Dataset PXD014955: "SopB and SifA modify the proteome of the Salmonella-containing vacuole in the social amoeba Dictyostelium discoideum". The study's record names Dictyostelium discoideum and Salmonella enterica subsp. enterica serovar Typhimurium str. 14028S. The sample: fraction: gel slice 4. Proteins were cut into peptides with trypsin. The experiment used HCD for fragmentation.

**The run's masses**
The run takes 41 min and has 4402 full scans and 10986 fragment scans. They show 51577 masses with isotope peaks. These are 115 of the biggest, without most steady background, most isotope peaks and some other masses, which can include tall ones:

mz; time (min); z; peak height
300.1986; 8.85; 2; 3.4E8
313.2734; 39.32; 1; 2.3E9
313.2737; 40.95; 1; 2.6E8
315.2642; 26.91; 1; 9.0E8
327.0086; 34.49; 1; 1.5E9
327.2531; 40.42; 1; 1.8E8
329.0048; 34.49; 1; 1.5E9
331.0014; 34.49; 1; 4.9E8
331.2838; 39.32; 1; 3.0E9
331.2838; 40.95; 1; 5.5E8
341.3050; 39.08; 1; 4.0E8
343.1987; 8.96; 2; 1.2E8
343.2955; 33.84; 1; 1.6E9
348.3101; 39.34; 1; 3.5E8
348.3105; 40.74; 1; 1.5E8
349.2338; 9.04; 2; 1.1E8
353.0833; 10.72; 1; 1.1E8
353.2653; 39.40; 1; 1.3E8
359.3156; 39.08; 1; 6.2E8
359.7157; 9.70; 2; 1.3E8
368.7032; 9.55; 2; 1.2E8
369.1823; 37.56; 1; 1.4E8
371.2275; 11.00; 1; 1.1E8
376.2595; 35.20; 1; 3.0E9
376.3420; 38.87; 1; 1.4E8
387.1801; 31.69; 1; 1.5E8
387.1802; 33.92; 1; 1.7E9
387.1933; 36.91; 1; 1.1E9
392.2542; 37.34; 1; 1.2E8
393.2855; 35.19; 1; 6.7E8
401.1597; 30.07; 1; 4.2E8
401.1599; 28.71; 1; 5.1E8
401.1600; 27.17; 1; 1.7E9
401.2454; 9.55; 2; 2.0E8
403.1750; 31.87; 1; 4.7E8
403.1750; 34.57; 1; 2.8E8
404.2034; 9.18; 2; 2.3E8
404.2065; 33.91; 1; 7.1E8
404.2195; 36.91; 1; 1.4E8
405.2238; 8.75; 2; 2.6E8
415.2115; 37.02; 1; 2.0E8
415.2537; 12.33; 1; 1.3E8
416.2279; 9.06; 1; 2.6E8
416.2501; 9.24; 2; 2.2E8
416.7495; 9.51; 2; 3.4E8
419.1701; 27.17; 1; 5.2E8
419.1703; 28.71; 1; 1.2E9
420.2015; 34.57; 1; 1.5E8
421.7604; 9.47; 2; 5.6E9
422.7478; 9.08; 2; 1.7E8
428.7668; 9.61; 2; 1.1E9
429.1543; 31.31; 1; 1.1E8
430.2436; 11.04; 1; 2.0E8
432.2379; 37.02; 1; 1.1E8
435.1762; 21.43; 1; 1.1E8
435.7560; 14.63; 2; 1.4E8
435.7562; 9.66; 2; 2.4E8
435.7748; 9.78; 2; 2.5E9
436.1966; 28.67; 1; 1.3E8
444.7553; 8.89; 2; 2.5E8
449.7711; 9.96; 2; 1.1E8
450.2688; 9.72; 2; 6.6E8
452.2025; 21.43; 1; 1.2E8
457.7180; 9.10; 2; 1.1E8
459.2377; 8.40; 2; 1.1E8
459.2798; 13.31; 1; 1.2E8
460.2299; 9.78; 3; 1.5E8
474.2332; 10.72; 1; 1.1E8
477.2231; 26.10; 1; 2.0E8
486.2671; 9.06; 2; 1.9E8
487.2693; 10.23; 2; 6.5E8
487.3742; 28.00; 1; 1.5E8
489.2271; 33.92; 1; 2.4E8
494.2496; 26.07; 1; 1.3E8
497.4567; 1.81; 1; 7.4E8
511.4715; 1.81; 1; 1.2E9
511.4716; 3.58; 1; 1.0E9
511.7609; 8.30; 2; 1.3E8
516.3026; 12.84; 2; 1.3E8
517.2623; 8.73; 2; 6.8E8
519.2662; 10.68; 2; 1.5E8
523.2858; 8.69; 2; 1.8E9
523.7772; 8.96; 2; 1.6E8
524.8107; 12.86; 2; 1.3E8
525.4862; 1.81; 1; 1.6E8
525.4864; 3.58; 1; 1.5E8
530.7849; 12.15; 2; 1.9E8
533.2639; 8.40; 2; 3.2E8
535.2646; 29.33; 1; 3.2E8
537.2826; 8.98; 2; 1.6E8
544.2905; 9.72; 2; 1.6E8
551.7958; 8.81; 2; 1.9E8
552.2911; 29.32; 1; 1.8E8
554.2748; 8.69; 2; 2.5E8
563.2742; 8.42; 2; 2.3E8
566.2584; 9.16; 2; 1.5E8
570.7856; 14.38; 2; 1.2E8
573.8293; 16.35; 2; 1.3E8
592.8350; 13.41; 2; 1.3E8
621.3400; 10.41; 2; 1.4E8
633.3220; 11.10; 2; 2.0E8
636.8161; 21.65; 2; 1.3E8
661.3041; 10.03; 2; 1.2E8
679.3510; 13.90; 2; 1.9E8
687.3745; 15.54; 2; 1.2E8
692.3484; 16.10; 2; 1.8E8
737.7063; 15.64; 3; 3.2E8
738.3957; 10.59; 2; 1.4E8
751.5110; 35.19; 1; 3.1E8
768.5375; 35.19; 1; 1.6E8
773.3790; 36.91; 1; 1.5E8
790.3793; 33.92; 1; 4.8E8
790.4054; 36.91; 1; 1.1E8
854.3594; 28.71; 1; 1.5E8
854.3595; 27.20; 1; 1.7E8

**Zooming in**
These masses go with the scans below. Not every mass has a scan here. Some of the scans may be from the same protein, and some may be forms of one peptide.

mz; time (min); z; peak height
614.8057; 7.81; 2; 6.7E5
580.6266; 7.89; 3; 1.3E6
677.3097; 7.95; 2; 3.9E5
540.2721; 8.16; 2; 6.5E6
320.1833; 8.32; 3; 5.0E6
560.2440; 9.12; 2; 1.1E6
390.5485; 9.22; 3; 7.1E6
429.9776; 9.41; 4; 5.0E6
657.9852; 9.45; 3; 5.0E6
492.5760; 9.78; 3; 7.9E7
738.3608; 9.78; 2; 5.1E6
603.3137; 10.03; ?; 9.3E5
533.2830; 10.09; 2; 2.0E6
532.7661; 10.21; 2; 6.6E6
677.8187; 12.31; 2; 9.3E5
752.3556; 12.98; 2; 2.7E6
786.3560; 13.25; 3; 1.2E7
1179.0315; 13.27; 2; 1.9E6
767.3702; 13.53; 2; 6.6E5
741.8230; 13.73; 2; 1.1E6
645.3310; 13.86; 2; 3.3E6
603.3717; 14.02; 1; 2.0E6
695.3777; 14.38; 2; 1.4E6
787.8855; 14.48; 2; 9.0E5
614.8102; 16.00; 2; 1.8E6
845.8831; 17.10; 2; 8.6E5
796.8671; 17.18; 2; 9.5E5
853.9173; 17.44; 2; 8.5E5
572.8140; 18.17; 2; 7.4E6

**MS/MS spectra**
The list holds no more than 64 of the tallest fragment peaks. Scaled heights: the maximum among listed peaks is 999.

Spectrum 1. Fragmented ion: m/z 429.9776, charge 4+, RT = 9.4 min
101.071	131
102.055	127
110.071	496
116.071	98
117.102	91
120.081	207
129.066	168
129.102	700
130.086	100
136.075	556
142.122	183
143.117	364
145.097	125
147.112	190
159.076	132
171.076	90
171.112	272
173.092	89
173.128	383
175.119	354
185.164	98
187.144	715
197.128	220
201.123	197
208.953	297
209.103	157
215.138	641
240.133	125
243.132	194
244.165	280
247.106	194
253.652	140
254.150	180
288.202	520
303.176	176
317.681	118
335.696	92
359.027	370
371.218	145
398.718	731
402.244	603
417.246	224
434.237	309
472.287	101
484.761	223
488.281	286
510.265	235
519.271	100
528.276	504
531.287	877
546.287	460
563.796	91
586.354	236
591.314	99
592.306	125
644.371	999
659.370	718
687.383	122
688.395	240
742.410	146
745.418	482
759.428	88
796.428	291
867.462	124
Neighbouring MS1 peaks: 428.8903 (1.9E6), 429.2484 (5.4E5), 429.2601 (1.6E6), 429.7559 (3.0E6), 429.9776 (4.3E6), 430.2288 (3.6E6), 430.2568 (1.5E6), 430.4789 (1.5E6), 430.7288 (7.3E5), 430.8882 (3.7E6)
Peptide candidates: {"LKEYGASTAHLEELR": "99%"}
Source protein: ATP synthase F(1) complex catalytic subunit beta, mitochondrial (atp5f1b, Q55CS9)
Interpreted peaks: imm. E = 102.06, imm. H = 110.07, imm. Y = 136.08, y1 = 175.12, y2 = 288.20, y6²⁺ = 398.72, y3 = 417.25, y7²⁺ = 434.24, y8²⁺ = 484.76, y9-H2O²⁺ = 519.27, y9²⁺ = 528.28, y4 = 546.29, y10²⁺ = 563.80, b5 = 591.31, y11²⁺ = 592.31, y5 = 659.37, y6 = 796.43, y7 = 867.46

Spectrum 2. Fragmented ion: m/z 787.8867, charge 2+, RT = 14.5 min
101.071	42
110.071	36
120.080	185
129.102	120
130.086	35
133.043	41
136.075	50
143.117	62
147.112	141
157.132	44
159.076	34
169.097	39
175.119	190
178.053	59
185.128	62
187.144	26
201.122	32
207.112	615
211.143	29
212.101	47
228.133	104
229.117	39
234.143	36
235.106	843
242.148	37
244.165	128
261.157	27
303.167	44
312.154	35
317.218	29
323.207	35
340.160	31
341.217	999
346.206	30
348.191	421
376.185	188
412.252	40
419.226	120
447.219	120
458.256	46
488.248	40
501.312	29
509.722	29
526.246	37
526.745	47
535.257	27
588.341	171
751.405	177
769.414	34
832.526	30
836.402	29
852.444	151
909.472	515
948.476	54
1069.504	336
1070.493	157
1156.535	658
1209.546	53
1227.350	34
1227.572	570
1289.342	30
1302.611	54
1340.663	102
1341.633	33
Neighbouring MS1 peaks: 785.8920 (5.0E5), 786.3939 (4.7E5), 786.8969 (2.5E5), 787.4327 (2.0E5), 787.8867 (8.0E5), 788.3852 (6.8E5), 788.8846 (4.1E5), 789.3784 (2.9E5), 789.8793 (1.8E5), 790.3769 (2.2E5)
Peptide candidates: {"SFIASC(+57.02)GTYSNLVR": "99%"}
Source protein: ABC transporter F family member 2 (abcF2, Q8T6B7)
Interpreted peaks: imm. F = 120.08, imm. C(cam) = 133.04, imm. Y = 136.08, int(IA-CO) = 157.13, int(AS) = 159.08, y1 = 175.12, int(IA) = 185.13, a2 = 207.11, int(NL) = 228.13, b2 = 235.11, int(FI) = 261.16, b3 = 348.19, b4 = 419.23, b5-H2O = 488.25, y4 = 501.31, y9-H2O²⁺ = 526.25, y9-NH3²⁺ = 526.75, y9²⁺ = 535.26, y5 = 588.34, y6 = 751.41, y8 = 909.47, y9 = 1069.50, y10 = 1156.54, y11 = 1227.57, y12 = 1340.66

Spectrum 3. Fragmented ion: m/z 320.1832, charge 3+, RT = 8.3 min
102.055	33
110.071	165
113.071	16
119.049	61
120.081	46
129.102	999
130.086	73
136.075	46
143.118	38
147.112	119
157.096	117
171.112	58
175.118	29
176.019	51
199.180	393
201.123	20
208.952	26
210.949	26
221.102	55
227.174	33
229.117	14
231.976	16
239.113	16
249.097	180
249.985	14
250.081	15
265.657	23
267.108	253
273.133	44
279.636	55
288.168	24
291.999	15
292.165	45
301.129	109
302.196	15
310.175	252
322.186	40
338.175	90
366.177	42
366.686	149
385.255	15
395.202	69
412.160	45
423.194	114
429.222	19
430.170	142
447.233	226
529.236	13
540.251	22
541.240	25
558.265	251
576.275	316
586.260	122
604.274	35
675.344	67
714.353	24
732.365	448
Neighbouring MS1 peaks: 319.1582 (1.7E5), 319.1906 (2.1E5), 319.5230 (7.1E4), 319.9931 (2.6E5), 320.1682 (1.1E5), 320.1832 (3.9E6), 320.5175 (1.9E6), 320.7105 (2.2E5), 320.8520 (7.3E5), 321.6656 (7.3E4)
Peptide candidates: {"IIGVEHYK": "99%"}
Source protein: ATP synthase F(1) complex catalytic subunit beta, mitochondrial (atp5f1b, Q55CS9)
Interpreted peaks: imm. E = 102.06, imm. H = 110.07, y1-H2O = 129.10, y1-NH3 = 130.09, imm. Y = 136.08, int(IG-CO) = 143.12, y1 = 147.11, int(GV) = 157.10, int(IG) = 171.11, a2 = 199.18, int(VE-CO) = 201.12, b2 = 227.17, int(VE) = 229.12, int(EH-CO) = 239.11, int(EH-H2O) = 249.10, int(EH) = 267.11, int(HY-CO) = 273.13, y4-H2O²⁺ = 279.64, y2-H2O = 292.17, int(HY) = 301.13, y2 = 310.18, y5²⁺ = 338.18, int(VEH) = 366.18, y6²⁺ = 366.69, int(EHY-H2O) = 412.16, int(GVEH) = 423.19, y3-H2O = 429.22, int(EHY) = 430.17, y3 = 447.23, int(VEHY) = 529.24, y4-H2O = 558.27, y4 = 576.28, y5 = 675.34, y6-H2O = 714.35, y6 = 732.37

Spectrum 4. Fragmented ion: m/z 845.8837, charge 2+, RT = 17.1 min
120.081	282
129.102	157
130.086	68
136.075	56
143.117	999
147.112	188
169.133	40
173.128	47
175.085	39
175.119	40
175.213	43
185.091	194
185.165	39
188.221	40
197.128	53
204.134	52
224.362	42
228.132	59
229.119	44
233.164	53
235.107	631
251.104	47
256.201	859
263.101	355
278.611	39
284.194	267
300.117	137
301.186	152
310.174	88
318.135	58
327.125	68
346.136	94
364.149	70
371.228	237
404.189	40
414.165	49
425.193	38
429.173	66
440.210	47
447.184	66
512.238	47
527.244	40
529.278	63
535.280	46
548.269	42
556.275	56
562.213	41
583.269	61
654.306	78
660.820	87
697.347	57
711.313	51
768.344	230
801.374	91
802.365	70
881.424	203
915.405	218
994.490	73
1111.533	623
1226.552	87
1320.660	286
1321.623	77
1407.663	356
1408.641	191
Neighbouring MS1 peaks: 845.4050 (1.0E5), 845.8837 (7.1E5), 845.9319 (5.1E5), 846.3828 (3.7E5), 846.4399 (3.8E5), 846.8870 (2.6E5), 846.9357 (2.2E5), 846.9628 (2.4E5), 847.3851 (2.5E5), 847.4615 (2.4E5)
Peptide candidates: {"DFTTDPVNFAASDYK": "99%"}
Source protein: Maltase (gaa, Q55D50)
Interpreted peaks: imm. F = 120.08, y1-H2O = 129.10, y1-NH3 = 130.09, imm. Y = 136.08, y1 = 147.11, a2 = 235.11, b2 = 263.10, y2 = 310.17, b3-H2O = 346.14, b3 = 364.15, int(NFAA) = 404.19, b4-H2O = 447.18, y4 = 512.24, int(PVNFA) = 529.28, y10²⁺ = 556.28, b5-H2O = 562.21, y5 = 583.27, y6 = 654.31, y7 = 801.37, y8 = 915.41, y10 = 1111.53, y11 = 1226.55

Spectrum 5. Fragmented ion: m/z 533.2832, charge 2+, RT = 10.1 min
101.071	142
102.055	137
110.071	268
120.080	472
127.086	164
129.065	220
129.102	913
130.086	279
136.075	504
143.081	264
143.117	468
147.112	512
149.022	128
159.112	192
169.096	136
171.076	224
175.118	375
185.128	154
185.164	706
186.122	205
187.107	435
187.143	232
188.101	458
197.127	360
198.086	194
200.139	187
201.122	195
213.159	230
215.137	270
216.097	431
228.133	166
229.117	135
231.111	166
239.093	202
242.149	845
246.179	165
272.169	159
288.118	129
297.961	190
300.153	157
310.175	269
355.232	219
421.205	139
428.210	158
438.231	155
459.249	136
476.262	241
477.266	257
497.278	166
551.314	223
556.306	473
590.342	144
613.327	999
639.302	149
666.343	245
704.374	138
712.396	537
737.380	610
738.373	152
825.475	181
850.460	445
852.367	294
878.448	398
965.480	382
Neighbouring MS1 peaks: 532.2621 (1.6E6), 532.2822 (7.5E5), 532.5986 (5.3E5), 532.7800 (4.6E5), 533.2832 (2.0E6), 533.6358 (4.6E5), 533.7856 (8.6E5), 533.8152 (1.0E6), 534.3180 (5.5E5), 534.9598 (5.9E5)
Peptide candidates: {"NTLADIQYK": "99%"}
Source protein: Myosin heavy chain kinase B (mhkB, P90648)
Interpreted peaks: imm. Q = 101.07, y1-H2O = 129.10, y1-NH3 = 130.09, imm. Y = 136.08, y1 = 147.11, a2 = 188.10, b2-H2O = 198.09, b2 = 216.10, int(LAD) = 300.15, y2 = 310.18, y3-NH3 = 421.21, int(ADIQ) = 428.21, y3 = 438.23, y8²⁺ = 476.26, y4 = 551.31, y5 = 666.34, y6 = 737.38, b7-H2O = 738.37, y7 = 850.46
Likely co-fragmented peptide: GAILVGPPGTGK/2 at m/z 533.82, with b2 = 129.07, b3 = 242.15, b4 = 355.23, y6 = 556.31, y7 = 613.33, y8 = 712.40, y9 = 825.48

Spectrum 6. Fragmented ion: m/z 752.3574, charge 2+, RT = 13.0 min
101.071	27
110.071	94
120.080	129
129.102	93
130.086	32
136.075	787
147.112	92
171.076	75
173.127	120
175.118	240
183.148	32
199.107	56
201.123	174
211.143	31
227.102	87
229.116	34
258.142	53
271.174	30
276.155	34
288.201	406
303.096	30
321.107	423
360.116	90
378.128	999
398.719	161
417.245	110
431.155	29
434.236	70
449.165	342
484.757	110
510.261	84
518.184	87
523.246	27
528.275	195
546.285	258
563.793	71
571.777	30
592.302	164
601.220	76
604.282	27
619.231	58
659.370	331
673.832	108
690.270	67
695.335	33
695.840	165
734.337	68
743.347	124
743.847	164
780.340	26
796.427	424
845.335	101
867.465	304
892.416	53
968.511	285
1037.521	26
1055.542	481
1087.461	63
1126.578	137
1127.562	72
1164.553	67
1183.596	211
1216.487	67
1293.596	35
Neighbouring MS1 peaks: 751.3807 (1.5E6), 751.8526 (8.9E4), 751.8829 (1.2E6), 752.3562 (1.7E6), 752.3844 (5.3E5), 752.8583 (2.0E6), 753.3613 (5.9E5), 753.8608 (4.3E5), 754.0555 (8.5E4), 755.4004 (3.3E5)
Compared with scan 1, this peptide measures about 213.18 Da lighter. Shared peaks include that scan's y6, y6²⁺, y7, y7²⁺, y8²⁺, y9²⁺, y10²⁺ and y11²⁺. Moved by the same mass: that scan's b5 to 378.13 (b3 here).
Peptide candidates: {"(+27.99)-EYGASTAHLEELR": "90%"}
Source protein: ATP synthase F(1) complex catalytic subunit beta, mitochondrial (atp5f1b, Q55CS9)
Interpreted peaks: imm. H = 110.07, imm. Y = 136.08, y1 = 175.12, y2-NH3 = 271.17, y2 = 288.20, b2-H2O = 303.10, b2 = 321.11, b3-H2O = 360.12, b3 = 378.13, y6²⁺ = 398.72, y3 = 417.25, b4-H2O = 431.16, y7²⁺ = 434.24, b4 = 449.17, y8²⁺ = 484.76, b5-H2O = 518.18, y9²⁺ = 528.28, y4 = 546.29, y10²⁺ = 563.79, y11²⁺ = 592.30, b6-H2O = 619.23, y5 = 659.37, y12²⁺ = 673.83, b7-H2O = 690.27, p-H2O²⁺ = 743.35, p-NH3²⁺ = 743.85, y6 = 796.43, b8 = 845.34, y7 = 867.47, y8 = 968.51, y9 = 1055.54, b10 = 1087.46, y10 = 1126.58, y11 = 1183.60

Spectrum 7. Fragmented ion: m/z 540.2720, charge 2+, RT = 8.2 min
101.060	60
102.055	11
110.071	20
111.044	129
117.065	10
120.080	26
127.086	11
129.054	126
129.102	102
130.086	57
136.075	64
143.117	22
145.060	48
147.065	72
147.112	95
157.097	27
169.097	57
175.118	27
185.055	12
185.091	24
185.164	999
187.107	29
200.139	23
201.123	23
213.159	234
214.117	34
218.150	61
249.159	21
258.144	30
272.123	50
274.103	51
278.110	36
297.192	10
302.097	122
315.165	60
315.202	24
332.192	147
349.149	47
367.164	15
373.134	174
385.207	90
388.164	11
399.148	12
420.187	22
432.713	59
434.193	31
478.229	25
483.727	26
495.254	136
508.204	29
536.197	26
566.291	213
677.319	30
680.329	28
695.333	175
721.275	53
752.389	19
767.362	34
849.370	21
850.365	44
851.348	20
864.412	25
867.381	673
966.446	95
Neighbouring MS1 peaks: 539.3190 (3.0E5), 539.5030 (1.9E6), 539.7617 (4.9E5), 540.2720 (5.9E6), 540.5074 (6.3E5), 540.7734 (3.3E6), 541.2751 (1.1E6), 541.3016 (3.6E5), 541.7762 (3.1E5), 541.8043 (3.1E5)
Peptide candidates: {"LVD(+57.02)EAYNAK": "90%"}
Source protein: ATP synthase F(1) complex catalytic subunit beta, mitochondrial (atp5f1b, Q55CS9)
Interpreted peaks: imm. E = 102.06, y1-H2O = 129.10, y1-NH3 = 130.09, imm. Y = 136.08, y1 = 147.11, a2 = 185.16, y2-H2O = 200.14, y2-NH3 = 201.12, b2 = 213.16, y2 = 218.15, int(VD(+57.02)) = 272.12, int(D(+57.02)E-CO) = 274.10, int(YN) = 278.11, int(D(+57.02)E) = 302.10, y3-NH3 = 315.17, y3 = 332.19, int(AYN) = 349.15, int(D(+57.02)EA) = 373.13, b3 = 385.21, int(AYNA) = 420.19, y7²⁺ = 434.19, y4-NH3 = 478.23, y8²⁺ = 483.73, y4 = 495.25, int(D(+57.02)EAY) = 536.20, y5 = 566.29, y6-H2O = 677.32, y6 = 695.33, y7-H2O = 849.37, y7 = 867.38, y8 = 966.45

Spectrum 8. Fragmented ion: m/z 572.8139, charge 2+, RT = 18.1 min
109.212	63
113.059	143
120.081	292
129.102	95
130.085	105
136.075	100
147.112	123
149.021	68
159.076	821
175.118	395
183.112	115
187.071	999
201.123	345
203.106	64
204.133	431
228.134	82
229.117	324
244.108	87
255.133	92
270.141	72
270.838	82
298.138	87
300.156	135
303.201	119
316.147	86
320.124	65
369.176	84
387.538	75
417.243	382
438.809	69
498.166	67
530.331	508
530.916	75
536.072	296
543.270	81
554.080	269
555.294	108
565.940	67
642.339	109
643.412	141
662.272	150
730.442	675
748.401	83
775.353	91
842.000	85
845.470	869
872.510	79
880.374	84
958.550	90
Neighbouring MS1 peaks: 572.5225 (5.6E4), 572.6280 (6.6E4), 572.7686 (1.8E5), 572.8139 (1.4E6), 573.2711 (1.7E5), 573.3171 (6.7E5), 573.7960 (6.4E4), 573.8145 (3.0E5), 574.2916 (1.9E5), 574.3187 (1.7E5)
Peptide candidates: {"DALDSILNVGK": "99%"}
Source protein: Uncharacterized protein (DDB_G0275389, Q553N9)
Interpreted peaks: y1-H2O = 129.10, y1-NH3 = 130.09, y1 = 147.11, a2 = 159.08, int(SI-H2O) = 183.11, b2 = 187.07, int(SI) = 201.12, y2 = 204.13, int(LN) = 228.13, int(LD) = 229.12, int(LDS-H2O) = 298.14, b3 = 300.16, y3 = 303.20, int(LDS) = 316.15, y4 = 417.24, y5 = 530.33, y6 = 643.41, y7 = 730.44, y8 = 845.47, y9 = 958.55

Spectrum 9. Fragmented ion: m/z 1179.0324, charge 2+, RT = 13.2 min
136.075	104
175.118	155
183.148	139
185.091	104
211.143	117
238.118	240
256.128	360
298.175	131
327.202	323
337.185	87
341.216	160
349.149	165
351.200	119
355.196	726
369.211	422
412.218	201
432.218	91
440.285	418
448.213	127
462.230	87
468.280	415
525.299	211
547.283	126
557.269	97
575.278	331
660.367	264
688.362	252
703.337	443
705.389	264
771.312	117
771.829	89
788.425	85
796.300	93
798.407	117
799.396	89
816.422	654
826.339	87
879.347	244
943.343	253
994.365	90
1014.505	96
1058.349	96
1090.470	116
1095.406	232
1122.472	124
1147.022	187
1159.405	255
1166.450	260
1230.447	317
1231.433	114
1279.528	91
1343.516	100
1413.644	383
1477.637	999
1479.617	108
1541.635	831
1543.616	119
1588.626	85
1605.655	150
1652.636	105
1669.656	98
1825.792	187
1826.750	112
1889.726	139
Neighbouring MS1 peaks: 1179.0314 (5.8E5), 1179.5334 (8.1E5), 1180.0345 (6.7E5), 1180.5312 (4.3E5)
Peptide candidates: {"IPSAVGYQPTLATDM(+15.99)GC(+57.02)M(+15.99)QER": "99%"}
Source protein: ATP synthase F(1) complex catalytic subunit beta, mitochondrial (atp5f1b, Q55CS9)
Interpreted peaks: imm. Y = 136.08, y1 = 175.12, a2 = 183.15, b2 = 211.14, int(PSA-H2O) = 238.12, int(PSA) = 256.13, b3 = 298.18, a4 = 341.22, int(GYQ) = 349.15, b4-H2O = 351.20, int(PSAV) = 355.20, b4 = 369.21, int(PSAVG) = 412.22, y3 = 432.22, a5 = 440.29, int(VGYQ) = 448.21, b5 = 468.28, b6 = 525.30, int(PSAVGY) = 575.28, a7 = 660.37, b7 = 688.36, y13²⁺ = 771.31, a8 = 788.43, y6 = 796.30, b8-H2O = 798.41, b8-NH3 = 799.40, b8 = 816.42, y14-H2O²⁺ = 826.34, y7 = 943.34, y8-CH4SO = 994.37, b10 = 1014.51, y8 = 1058.35, y9-CH4SO = 1095.41, y20²⁺ = 1122.47, p-CH4SO²⁺ = 1147.02, y9 = 1159.41, y10-CH4SO = 1166.45, y10 = 1230.45, y11-CH4SO = 1279.53, y11 = 1343.52, y13-CH4SO = 1477.64, y13 = 1541.64, y14-NH3 = 1652.64

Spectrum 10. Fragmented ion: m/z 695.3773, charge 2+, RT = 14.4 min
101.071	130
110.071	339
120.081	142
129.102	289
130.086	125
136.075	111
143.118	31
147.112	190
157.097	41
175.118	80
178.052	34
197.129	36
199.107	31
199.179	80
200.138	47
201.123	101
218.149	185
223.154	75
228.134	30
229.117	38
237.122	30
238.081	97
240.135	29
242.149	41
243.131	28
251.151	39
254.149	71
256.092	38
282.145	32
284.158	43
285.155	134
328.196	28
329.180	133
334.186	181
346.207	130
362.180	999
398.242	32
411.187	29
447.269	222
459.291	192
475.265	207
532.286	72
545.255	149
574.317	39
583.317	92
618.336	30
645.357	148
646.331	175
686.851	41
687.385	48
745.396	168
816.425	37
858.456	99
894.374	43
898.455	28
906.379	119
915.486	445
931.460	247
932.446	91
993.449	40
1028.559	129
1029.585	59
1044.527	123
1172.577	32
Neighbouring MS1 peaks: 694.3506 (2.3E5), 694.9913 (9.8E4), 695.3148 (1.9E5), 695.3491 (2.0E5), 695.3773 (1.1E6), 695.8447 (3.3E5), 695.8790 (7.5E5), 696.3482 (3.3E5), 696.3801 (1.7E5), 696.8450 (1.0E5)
Peptide candidates: {"(-17.03)-QIHIGNVADIQAK": "99%"}
Source protein: Glutamate dehydrogenase, mitochondrial (gluD, Q54KB7)
Interpreted peaks: imm. Q = 101.07, imm. H = 110.07, y1-H2O = 129.10, y1-NH3 = 130.09, y1 = 147.11, a2 = 197.13, y2-H2O = 200.14, y2-NH3 = 201.12, y2 = 218.15, int(IH-CO) = 223.15, int(DI) = 229.12, int(IQ) = 242.15, int(IH) = 251.15, int(IGN) = 285.16, y3-H2O = 328.20, y3-NH3 = 329.18, a3 = 334.19, y3 = 346.21, b3 = 362.18, a4 = 447.27, y4 = 459.29, b4 = 475.27, b5 = 532.29, y5 = 574.32, y11²⁺ = 583.32, a6 = 618.34, y6 = 645.36, b6 = 646.33, b7 = 745.40, b8 = 816.43, y9-NH3 = 898.46, y9 = 915.49, b9 = 931.46

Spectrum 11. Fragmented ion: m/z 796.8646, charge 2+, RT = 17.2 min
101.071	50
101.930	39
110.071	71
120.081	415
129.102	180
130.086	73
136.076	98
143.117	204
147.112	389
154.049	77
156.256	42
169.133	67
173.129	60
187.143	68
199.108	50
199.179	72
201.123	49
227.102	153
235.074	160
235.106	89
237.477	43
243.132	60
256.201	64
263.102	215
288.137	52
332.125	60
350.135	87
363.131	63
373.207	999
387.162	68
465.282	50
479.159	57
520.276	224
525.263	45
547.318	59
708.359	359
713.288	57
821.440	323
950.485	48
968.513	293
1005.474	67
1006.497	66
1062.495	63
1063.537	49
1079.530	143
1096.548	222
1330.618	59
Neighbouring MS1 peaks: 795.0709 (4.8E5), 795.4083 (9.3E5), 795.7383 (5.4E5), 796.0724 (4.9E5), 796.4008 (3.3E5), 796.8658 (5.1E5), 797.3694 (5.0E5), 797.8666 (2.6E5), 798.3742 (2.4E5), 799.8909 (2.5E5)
Peptide candidates: {"FDSM(+15.99)QFLSTFPEK": "99%"}
Source protein: Probable serine/threonine-protein kinase DDB_G0269628 (DDB_G0269628, Q55DK2)
Interpreted peaks: imm. Q = 101.07, imm. F = 120.08, y1-H2O = 129.10, y1-NH3 = 130.09, y1 = 147.11, int(LS-CO) = 173.13, int(PE-CO) = 199.11, int(LS) = 201.12, int(PE) = 227.10, int(SM(+15.99)) = 235.07, a2 = 235.11, b2 = 263.10, b3-H2O = 332.13, b3 = 350.14, int(SM(+15.99)Q) = 363.13, y3 = 373.21, b4-H2O = 479.16, y4 = 520.28, y6 = 708.36, y7 = 821.44, y8-H2O = 950.49, y8 = 968.51, y9-NH3 = 1079.53, y9 = 1096.55, y11 = 1330.62

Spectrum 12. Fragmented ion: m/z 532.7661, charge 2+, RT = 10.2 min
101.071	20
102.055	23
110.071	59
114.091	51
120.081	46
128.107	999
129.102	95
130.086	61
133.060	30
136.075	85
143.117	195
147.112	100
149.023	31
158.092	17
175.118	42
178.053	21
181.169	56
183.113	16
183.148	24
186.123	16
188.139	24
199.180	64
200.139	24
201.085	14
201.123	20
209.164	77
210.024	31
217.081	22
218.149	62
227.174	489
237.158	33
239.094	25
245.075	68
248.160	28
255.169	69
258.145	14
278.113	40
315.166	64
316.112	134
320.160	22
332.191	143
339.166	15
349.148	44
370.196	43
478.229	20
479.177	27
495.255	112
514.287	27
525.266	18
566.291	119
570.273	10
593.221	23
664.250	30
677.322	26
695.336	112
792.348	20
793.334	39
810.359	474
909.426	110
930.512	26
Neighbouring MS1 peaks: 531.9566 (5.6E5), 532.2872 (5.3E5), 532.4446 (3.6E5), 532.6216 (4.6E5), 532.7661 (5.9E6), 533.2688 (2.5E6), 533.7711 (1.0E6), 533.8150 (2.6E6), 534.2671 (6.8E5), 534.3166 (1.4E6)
Compared with scan 7, the neutral mass is about 15.01 Da lighter. Shared peaks include that scan's y1, y2, y3, y4, y5 and y6. Shifted by that mass: that scan's b3 to 370.20.
Peptide candidates: {"(+42.01)-LVDEAYNAK": "85%"}
Source protein: ATP synthase F(1) complex catalytic subunit beta, mitochondrial (atp5f1b, Q55CS9)
Interpreted peaks: imm. E = 102.06, a1 = 128.11, y1-H2O = 129.10, y1-NH3 = 130.09, imm. Y = 136.08, y1 = 147.11, y2-H2O = 200.14, int(EA) = 201.09, y2-NH3 = 201.12, int(DE-CO) = 217.08, y2 = 218.15, a2 = 227.17, b2-H2O = 237.16, int(DE) = 245.08, b2 = 255.17, int(YN) = 278.11, y3-NH3 = 315.17, int(DEA) = 316.11, y3 = 332.19, y6-H2O²⁺ = 339.17, int(AYN) = 349.15, b3 = 370.20, y4-NH3 = 478.23, int(DEAY) = 479.18, y4 = 495.26, y5 = 566.29, b5 = 570.27, y6-H2O = 677.32, y6 = 695.34, y7-H2O = 792.35, y7-NH3 = 793.33, y7 = 810.36, y8 = 909.43

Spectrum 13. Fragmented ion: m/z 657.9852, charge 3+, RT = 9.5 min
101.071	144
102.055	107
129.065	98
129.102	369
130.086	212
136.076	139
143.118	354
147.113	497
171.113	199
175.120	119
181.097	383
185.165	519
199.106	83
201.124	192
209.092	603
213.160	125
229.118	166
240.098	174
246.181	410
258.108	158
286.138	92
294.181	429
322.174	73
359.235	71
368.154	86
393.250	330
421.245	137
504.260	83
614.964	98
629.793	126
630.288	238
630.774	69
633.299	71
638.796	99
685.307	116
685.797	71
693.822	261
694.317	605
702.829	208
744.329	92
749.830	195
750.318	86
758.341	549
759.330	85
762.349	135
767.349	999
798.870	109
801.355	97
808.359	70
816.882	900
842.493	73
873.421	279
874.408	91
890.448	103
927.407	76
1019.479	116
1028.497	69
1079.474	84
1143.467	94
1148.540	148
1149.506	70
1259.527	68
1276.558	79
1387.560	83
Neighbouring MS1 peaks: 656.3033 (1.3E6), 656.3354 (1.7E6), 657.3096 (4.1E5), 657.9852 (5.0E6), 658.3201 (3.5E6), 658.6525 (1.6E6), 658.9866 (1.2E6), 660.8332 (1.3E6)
Peptide candidates: {"EPIVEQQEEKEEEEVK": "99%"}
Source protein: Uncharacterized protein (DDB_G0275389, Q553N9)
Interpreted peaks: imm. Q = 101.07, a1 = 102.06, y1-H2O = 129.10, y1-NH3 = 130.09, y1 = 147.11, int(IV-CO) = 185.17, a2 = 199.11, int(VE-CO) = 201.12, b2-H2O = 209.09, int(IV) = 213.16, int(VE) = 229.12, int(EQ-H2O) = 240.10, y2 = 246.18, int(EQ) = 258.11, b3-H2O = 322.17, b4-H2O = 421.25, y4 = 504.26, y10-H2O²⁺ = 629.79, y10-NH3²⁺ = 630.29, y5 = 633.30, y10²⁺ = 638.80, y11-H2O²⁺ = 693.82, y11-NH3²⁺ = 694.32, y11²⁺ = 702.83, y6-H2O = 744.33, y12-H2O²⁺ = 758.34, y6 = 762.35, y12²⁺ = 767.35, y13-NH3²⁺ = 808.36, y13²⁺ = 816.88, y14²⁺ = 873.42, y7 = 890.45, y8 = 1019.48, y9 = 1148.54

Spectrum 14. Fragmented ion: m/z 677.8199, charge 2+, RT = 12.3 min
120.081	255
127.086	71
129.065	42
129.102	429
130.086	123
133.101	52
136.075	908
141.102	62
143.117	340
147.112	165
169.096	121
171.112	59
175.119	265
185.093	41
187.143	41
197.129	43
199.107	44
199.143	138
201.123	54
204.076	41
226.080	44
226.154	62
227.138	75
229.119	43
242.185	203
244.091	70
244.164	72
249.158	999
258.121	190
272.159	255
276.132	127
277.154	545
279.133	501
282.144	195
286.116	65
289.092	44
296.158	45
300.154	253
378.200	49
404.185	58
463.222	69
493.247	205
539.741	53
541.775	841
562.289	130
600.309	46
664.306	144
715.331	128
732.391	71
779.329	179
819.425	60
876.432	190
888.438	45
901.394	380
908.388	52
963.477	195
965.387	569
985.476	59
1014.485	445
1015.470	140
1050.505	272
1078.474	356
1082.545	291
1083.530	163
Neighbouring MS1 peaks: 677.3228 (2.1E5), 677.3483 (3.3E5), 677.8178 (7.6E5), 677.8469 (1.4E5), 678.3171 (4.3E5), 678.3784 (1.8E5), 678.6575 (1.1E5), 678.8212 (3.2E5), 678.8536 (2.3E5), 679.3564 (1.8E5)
Peptide candidates: {"IYLGEDM(+15.99)LNDR": "90%"}
Source protein: Probable serine/threonine-protein kinase DDB_G0269628 (DDB_G0269628, Q55DK2)
Interpreted peaks: imm. Y = 136.08, y1 = 175.12, a2 = 249.16, b2 = 277.15, int(LGE-H2O) = 282.14, int(LGE) = 300.15, y3 = 404.19, y9²⁺ = 539.74, y5-CH4SO = 600.31, y5 = 664.31, y6-CH4SO = 715.33, y6 = 779.33, y8-CH4SO = 901.39, y7 = 908.39, y8 = 965.39, y9 = 1078.47

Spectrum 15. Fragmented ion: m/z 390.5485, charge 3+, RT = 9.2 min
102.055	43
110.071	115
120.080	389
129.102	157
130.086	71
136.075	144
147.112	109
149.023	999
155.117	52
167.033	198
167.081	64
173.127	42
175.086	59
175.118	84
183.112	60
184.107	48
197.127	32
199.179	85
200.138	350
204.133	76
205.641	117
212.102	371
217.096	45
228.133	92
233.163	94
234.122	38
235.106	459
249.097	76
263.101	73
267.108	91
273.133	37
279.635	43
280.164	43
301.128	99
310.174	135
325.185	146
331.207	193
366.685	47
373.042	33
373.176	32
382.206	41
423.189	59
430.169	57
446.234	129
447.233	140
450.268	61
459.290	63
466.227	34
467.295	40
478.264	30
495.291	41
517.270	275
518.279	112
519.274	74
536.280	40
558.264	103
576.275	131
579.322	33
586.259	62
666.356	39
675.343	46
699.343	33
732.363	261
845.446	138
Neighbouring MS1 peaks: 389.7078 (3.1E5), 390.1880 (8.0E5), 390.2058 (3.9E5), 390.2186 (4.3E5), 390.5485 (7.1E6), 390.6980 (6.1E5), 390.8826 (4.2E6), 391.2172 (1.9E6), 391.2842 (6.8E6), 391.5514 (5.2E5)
Relative to scan 3, the neutral mass is about 211.10 Da heavier. Shared peaks include scan 3's y1, y2, y3, y4, y5, y6 and y6²⁺.
Peptide candidates: {"PNIIGVEHYK": "99%"}
Source protein: ATP synthase F(1) complex catalytic subunit beta, mitochondrial (atp5f1b, Q55CS9)
Interpreted peaks: imm. E = 102.06, imm. H = 110.07, y1-H2O = 129.10, y1-NH3 = 130.09, imm. Y = 136.08, y1 = 147.11, a2 = 184.11, b2 = 212.10, y4-H2O²⁺ = 279.64, y2 = 310.17, b3 = 325.19, y6²⁺ = 366.69, int(EHY) = 430.17, y3 = 447.23, a5 = 467.30, b5-NH3 = 478.26, b5 = 495.29, y4-H2O = 558.26, y4 = 576.28, y5 = 675.34, y6 = 732.36, y7 = 845.45

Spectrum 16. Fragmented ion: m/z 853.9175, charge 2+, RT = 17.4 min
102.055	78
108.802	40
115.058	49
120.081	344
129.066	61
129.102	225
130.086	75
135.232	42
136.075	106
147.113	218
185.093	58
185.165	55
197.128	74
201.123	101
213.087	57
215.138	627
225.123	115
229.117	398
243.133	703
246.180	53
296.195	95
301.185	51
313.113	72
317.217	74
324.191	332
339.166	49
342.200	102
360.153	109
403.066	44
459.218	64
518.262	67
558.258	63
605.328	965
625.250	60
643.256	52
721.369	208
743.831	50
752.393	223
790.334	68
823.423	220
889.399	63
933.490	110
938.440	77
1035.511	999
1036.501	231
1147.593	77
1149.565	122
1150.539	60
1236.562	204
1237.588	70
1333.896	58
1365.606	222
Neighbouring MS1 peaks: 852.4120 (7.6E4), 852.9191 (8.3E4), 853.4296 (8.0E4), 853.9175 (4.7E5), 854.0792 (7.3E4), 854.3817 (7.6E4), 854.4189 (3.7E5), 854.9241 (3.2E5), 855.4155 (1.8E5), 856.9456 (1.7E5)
Peptide candidates: {"ELVESNPDAFPDFVK": "99%"}
Source protein: Uncharacterized protein DDB_G0279527 (DDB_G0279527, Q54WN8)
Interpreted peaks: a1 = 102.06, imm. F = 120.08, y1-H2O = 129.10, y1-NH3 = 130.09, y1 = 147.11, int(PD-CO) = 185.09, int(VE-CO) = 201.12, int(PD) = 213.09, a2 = 215.14, b2-H2O = 225.12, int(VE) = 229.12, b2 = 243.13, y2 = 246.18, b3-H2O = 324.19, b3 = 342.20, int(FPD) = 360.15, y9²⁺ = 518.26, y5 = 605.33, y6 = 752.39, y7 = 823.42, y9 = 1035.51, y10 = 1149.57, y12 = 1365.61

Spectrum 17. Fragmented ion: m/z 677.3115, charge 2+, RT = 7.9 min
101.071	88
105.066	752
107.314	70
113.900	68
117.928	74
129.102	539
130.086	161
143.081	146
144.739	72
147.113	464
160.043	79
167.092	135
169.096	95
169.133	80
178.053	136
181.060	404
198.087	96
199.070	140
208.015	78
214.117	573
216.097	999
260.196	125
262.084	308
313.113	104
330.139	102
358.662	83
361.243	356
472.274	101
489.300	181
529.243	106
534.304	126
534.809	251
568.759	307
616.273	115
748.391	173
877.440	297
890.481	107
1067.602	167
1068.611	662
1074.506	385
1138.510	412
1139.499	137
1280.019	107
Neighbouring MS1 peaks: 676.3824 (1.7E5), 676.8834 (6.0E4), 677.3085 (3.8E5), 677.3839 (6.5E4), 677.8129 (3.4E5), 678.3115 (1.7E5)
Peptide candidates: {"SQNM(+15.99)EC(+57.02)VQTLK": "99%"}
Source protein: Myosin heavy chain kinase B (mhkB, P90648)
Interpreted peaks: imm. Q = 101.07, y1-H2O = 129.10, y1-NH3 = 130.09, y1 = 147.11, b2-H2O = 198.09, b2-NH3 = 199.07, b2 = 216.10, y2 = 260.20, b3-NH3 = 313.11, b3 = 330.14, y3 = 361.24, y4-NH3 = 472.27, y4 = 489.30, y6 = 748.39, y7 = 877.44, y9 = 1138.51

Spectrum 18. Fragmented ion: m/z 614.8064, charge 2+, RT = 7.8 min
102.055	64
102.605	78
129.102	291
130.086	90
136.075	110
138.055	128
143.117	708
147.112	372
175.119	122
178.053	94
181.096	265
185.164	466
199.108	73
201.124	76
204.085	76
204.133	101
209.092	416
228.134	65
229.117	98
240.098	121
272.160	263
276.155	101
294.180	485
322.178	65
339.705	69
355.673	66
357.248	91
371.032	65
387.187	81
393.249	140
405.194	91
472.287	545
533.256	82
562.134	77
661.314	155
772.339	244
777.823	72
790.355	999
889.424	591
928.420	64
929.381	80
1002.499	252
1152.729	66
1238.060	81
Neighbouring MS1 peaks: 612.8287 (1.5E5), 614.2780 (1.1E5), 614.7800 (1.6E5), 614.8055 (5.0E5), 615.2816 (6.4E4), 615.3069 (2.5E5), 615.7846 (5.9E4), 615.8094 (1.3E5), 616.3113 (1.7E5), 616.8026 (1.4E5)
Peptide candidates: {"EPIVEQQEEK": "99%"}
Source protein: Uncharacterized protein (DDB_G0275389, Q553N9)
Interpreted peaks: a1 = 102.06, y1-H2O = 129.10, y1-NH3 = 130.09, y1 = 147.11, a2 = 199.11, int(VE-CO) = 201.12, b2-H2O = 209.09, int(VE) = 229.12, y2 = 276.16, b3-H2O = 322.18, y3-H2O = 387.19, y3 = 405.19, y4 = 533.26, y5 = 661.31, y6-H2O = 772.34, y6 = 790.36, y7 = 889.42, y8 = 1002.50

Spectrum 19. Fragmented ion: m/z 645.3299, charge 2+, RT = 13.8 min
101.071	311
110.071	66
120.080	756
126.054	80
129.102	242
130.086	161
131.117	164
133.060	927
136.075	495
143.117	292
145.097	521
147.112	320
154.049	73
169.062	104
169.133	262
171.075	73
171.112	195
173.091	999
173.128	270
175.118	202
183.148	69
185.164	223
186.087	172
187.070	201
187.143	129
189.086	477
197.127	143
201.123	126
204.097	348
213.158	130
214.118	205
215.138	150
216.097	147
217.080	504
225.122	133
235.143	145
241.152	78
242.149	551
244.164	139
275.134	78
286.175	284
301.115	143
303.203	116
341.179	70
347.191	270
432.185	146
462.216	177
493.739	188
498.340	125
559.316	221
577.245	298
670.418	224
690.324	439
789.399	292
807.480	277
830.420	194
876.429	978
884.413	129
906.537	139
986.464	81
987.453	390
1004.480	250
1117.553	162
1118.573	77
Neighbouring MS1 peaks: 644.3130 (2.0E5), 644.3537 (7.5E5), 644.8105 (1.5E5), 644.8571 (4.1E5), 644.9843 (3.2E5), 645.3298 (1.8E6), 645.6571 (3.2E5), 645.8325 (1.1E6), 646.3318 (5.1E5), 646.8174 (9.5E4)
Peptide candidates: {"TALQSVIDDAEK": "99%"}
Source protein: ABC transporter F family member 2 (abcF2, Q8T6B7)
Interpreted peaks: imm. Q = 101.07, y1-H2O = 129.10, y1-NH3 = 130.09, a2 = 145.10, y1 = 147.11, b2 = 173.09, b3 = 286.18, y3 = 347.19, y4 = 462.22, y9-H2O²⁺ = 493.74, y5 = 577.25, y6 = 690.32, y7 = 789.40, y8 = 876.43, y9-NH3 = 987.45, y9 = 1004.48

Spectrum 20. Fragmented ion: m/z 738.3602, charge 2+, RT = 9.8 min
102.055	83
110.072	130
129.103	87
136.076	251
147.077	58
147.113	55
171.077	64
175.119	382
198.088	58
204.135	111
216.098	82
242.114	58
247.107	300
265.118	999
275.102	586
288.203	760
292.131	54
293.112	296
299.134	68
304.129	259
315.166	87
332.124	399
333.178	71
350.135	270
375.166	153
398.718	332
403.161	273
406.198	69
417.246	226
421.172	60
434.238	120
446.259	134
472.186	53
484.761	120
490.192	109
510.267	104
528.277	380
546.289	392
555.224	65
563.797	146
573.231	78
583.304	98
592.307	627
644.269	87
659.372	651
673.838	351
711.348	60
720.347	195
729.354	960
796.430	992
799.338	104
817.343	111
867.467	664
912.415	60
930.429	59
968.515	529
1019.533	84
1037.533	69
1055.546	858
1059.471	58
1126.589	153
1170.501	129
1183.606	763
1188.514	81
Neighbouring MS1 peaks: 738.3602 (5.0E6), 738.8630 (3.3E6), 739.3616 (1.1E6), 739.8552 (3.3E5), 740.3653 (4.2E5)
Relative to scan 6, this peptide measures about 27.99 Da lighter. Recurring here: scan 6's y8²⁺, y9, y9²⁺, y10, y10²⁺, y11, y11²⁺ and y12²⁺. Shifted by that mass: that scan's b2 to 293.11, b3 to 350.14, b4 to 421.17, b8 to 817.34, b10 to 1059.47.
Peptide candidates: {"EYGASTAHLEELR": "99%"}
Source protein: ATP synthase F(1) complex catalytic subunit beta, mitochondrial (atp5f1b, Q55CS9)
Interpreted peaks: a1 = 102.06, imm. H = 110.07, imm. Y = 136.08, y1 = 175.12, int(GAS-H2O) = 198.09, int(GAS) = 216.10, a2 = 265.12, b2-H2O = 275.10, y2 = 288.20, int(YGA) = 292.13, b2 = 293.11, b3-H2O = 332.12, b3 = 350.14, y6²⁺ = 398.72, b4-H2O = 403.16, y3 = 417.25, b4 = 421.17, y7²⁺ = 434.24, y8²⁺ = 484.76, b5-H2O = 490.19, y9²⁺ = 528.28, y4 = 546.29, y10²⁺ = 563.80, y11-H2O²⁺ = 583.30, y11²⁺ = 592.31, y5 = 659.37, y12²⁺ = 673.84, p-H2O²⁺ = 729.35, y6 = 796.43, b8-H2O = 799.34, b8 = 817.34, y7 = 867.47, b9-H2O = 912.42, b9 = 930.43, y8 = 968.52, y9-H2O = 1037.53, y9 = 1055.55, b10 = 1059.47, y10 = 1126.59, b11-H2O = 1170.50, y11 = 1183.61, b11 = 1188.51

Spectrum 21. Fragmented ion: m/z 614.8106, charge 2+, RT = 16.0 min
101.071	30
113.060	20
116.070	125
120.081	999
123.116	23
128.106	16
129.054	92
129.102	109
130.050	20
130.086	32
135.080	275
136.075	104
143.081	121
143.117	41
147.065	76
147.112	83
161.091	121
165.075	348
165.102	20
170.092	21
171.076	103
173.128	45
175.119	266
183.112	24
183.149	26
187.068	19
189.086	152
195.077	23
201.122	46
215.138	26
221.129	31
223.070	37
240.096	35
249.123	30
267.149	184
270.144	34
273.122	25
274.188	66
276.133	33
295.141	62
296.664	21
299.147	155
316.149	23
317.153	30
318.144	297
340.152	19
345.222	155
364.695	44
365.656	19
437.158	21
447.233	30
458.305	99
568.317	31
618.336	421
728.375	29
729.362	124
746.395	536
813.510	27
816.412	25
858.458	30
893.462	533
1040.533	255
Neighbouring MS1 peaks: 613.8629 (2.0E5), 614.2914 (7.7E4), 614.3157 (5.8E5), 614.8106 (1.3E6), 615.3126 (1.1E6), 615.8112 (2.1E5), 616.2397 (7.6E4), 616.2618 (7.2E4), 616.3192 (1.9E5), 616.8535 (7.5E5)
Peptide candidates: {"STFFQC(+57.02)LAVR": "99%"}
Source protein: ABC transporter F family member 2 (abcF2, Q8T6B7)
Interpreted peaks: imm. Q = 101.07, imm. F = 120.08, a2 = 161.09, b2-H2O = 171.08, y1 = 175.12, b2 = 189.09, int(TF-CO) = 221.13, int(TF) = 249.12, int(FF-CO) = 267.15, y2 = 274.19, int(FQ) = 276.13, int(FF) = 295.14, b3-H2O = 318.14, y3 = 345.22, y7²⁺ = 447.23, y4 = 458.31, y5 = 618.34, y6-NH3 = 729.36, y6 = 746.40, y7 = 893.46, y8 = 1040.53

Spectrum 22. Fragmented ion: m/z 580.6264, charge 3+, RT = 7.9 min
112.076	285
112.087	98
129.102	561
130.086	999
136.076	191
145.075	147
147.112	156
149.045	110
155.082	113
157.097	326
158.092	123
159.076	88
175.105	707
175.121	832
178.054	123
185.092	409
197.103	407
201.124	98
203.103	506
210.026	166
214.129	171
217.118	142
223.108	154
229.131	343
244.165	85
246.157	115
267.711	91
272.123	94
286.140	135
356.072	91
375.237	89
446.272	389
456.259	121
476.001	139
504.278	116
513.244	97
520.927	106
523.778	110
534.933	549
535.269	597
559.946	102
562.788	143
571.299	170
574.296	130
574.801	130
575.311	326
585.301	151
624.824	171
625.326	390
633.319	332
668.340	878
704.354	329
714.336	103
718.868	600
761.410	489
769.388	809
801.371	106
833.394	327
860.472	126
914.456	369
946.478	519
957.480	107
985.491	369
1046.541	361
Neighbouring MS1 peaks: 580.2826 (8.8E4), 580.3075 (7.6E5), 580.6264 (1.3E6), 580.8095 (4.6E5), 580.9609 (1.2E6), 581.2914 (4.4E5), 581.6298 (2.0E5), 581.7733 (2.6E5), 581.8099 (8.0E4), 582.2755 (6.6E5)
Peptide candidates: {"TTTTSTTGQ(+0.98)VKEETVR": "95%"}
Source protein: ATP synthase F(1) complex catalytic subunit beta, mitochondrial (atp5f1b, Q55CS9)
Interpreted peaks: imm. R-NH3 = 112.09, y1-NH3 = 158.09, a2 = 175.11, y1 = 175.12, b2-H2O = 185.09, b2 = 203.10, b3-H2O = 286.14, y3 = 375.24, y4 = 504.28, y9²⁺ = 523.78, y10²⁺ = 574.30, y10²⁺+i = 574.80, y11²⁺ = 624.82, y5 = 633.32, y12²⁺ = 668.34, y13²⁺ = 718.87, y6 = 761.41, y14²⁺ = 769.39, y7 = 860.47, y9 = 1046.54

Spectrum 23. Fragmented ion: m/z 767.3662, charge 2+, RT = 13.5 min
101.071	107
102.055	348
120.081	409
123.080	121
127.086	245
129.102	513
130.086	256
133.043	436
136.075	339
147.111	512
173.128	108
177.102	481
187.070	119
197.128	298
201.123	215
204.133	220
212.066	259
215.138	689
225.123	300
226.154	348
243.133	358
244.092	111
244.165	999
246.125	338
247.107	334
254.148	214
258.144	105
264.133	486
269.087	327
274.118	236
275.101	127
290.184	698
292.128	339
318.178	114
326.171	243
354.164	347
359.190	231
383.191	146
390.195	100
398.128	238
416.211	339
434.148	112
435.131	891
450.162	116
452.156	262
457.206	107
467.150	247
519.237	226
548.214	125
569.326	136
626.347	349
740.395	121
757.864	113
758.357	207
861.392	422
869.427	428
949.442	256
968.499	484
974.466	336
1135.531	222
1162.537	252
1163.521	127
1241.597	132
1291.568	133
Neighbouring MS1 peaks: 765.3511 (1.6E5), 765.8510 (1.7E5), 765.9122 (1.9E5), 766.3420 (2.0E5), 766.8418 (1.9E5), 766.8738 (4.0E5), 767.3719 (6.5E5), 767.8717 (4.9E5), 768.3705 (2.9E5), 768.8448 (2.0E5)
Peptide candidates: {"ELESTINDLENEK": "99%"}
Source protein: Rho GTPase-activating protein gacJJ (gacJJ, Q54FG5)
Interpreted peaks: a1 = 102.06, y1-H2O = 129.10, y1-NH3 = 130.09, y1 = 147.11, a2 = 215.14, b2-H2O = 225.12, b2 = 243.13, y2-H2O = 258.14, b3-H2O = 354.16, y3 = 390.20, int(STIN) = 416.21, y4 = 519.24, p-H2O²⁺ = 758.36, y7 = 861.39, y8 = 974.47, y10 = 1162.54, y11 = 1291.57

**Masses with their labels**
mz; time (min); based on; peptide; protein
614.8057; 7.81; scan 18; EPIVEQQEEK; Uncharacterized protein (Q553N9)
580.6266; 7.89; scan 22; TTTTSTTGQ(+0.98)VKEETVR; atp5f1b
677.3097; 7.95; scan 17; SQNM(+15.99)EC(+57.02)VQTLK; mhkB
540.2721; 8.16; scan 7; LVD(+57.02)EAYNAK; atp5f1b
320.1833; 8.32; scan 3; IIGVEHYK; atp5f1b
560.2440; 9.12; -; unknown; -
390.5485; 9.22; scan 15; PNIIGVEHYK; atp5f1b
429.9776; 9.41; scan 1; LKEYGASTAHLEELR; atp5f1b
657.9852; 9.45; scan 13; EPIVEQQEEKEEEEVK; Uncharacterized protein (Q553N9)
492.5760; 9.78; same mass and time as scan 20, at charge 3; EYGASTAHLEELR; atp5f1b
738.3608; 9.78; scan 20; EYGASTAHLEELR; atp5f1b
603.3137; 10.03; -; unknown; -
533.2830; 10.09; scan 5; NTLADIQYK; mhkB
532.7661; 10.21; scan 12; (+42.01)-LVDEAYNAK; atp5f1b
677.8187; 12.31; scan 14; IYLGEDM(+15.99)LNDR; DDB_G0269628
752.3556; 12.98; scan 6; (+27.99)-EYGASTAHLEELR; atp5f1b
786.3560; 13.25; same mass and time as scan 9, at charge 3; IPSAVGYQPTLATDM(+15.99)GC(+57.02)M(+15.99)QER; atp5f1b
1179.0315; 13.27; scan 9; IPSAVGYQPTLATDM(+15.99)GC(+57.02)M(+15.99)QER; atp5f1b
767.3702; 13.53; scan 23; ELESTINDLENEK; gacJJ
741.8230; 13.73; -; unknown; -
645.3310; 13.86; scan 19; TALQSVIDDAEK; abcF2
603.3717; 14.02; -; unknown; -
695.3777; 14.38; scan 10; (-17.03)-QIHIGNVADIQAK; gluD
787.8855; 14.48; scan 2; SFIASC(+57.02)GTYSNLVR; abcF2
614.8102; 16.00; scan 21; STFFQC(+57.02)LAVR; abcF2
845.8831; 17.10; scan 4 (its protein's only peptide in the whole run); DFTTDPVNFAASDYK; gaa (rests on one peptide)
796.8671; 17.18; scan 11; FDSM(+15.99)QFLSTFPEK; DDB_G0269628
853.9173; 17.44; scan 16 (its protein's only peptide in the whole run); ELVESNPDAFPDFVK; DDB_G0279527 (rests on one peptide)
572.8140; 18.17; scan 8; DALDSILNVGK; Uncharacterized protein (Q553N9)

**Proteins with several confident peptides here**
- Scans 1, 3, 6, 7, 9, 12, 15, 20 and 22: 7 peptides of ATP synthase F(1) complex catalytic subunit beta, mitochondrial (atp5f1b, Q55CS9). These scans cover residues 375-395, 460-469, 584-599, 605-613 and 617-631 of its 651 residues.
- Scans 2, 19 and 21: 3 peptides of ABC transporter F family member 2 (abcF2, Q8T6B7). These scans cover residues 92-101, 124-135 and 309-322 of its 593 residues.
- Scans 5 and 17: 2 peptides of Myosin heavy chain kinase B (mhkB, P90648). These scans cover residues 76-84 and 489-499 of its 732 residues.
- Scans 8, 13 and 18: 3 peptides of Uncharacterized protein (DDB_G0275389, Q553N9). These scans cover residues 171-186 and 443-453 of its 535 residues.
- Scans 11 and 14: 2 peptides of Probable serine/threonine-protein kinase DDB_G0269628 (DDB_G0269628, Q55DK2). These scans cover residues 428-451 of its 737 residues.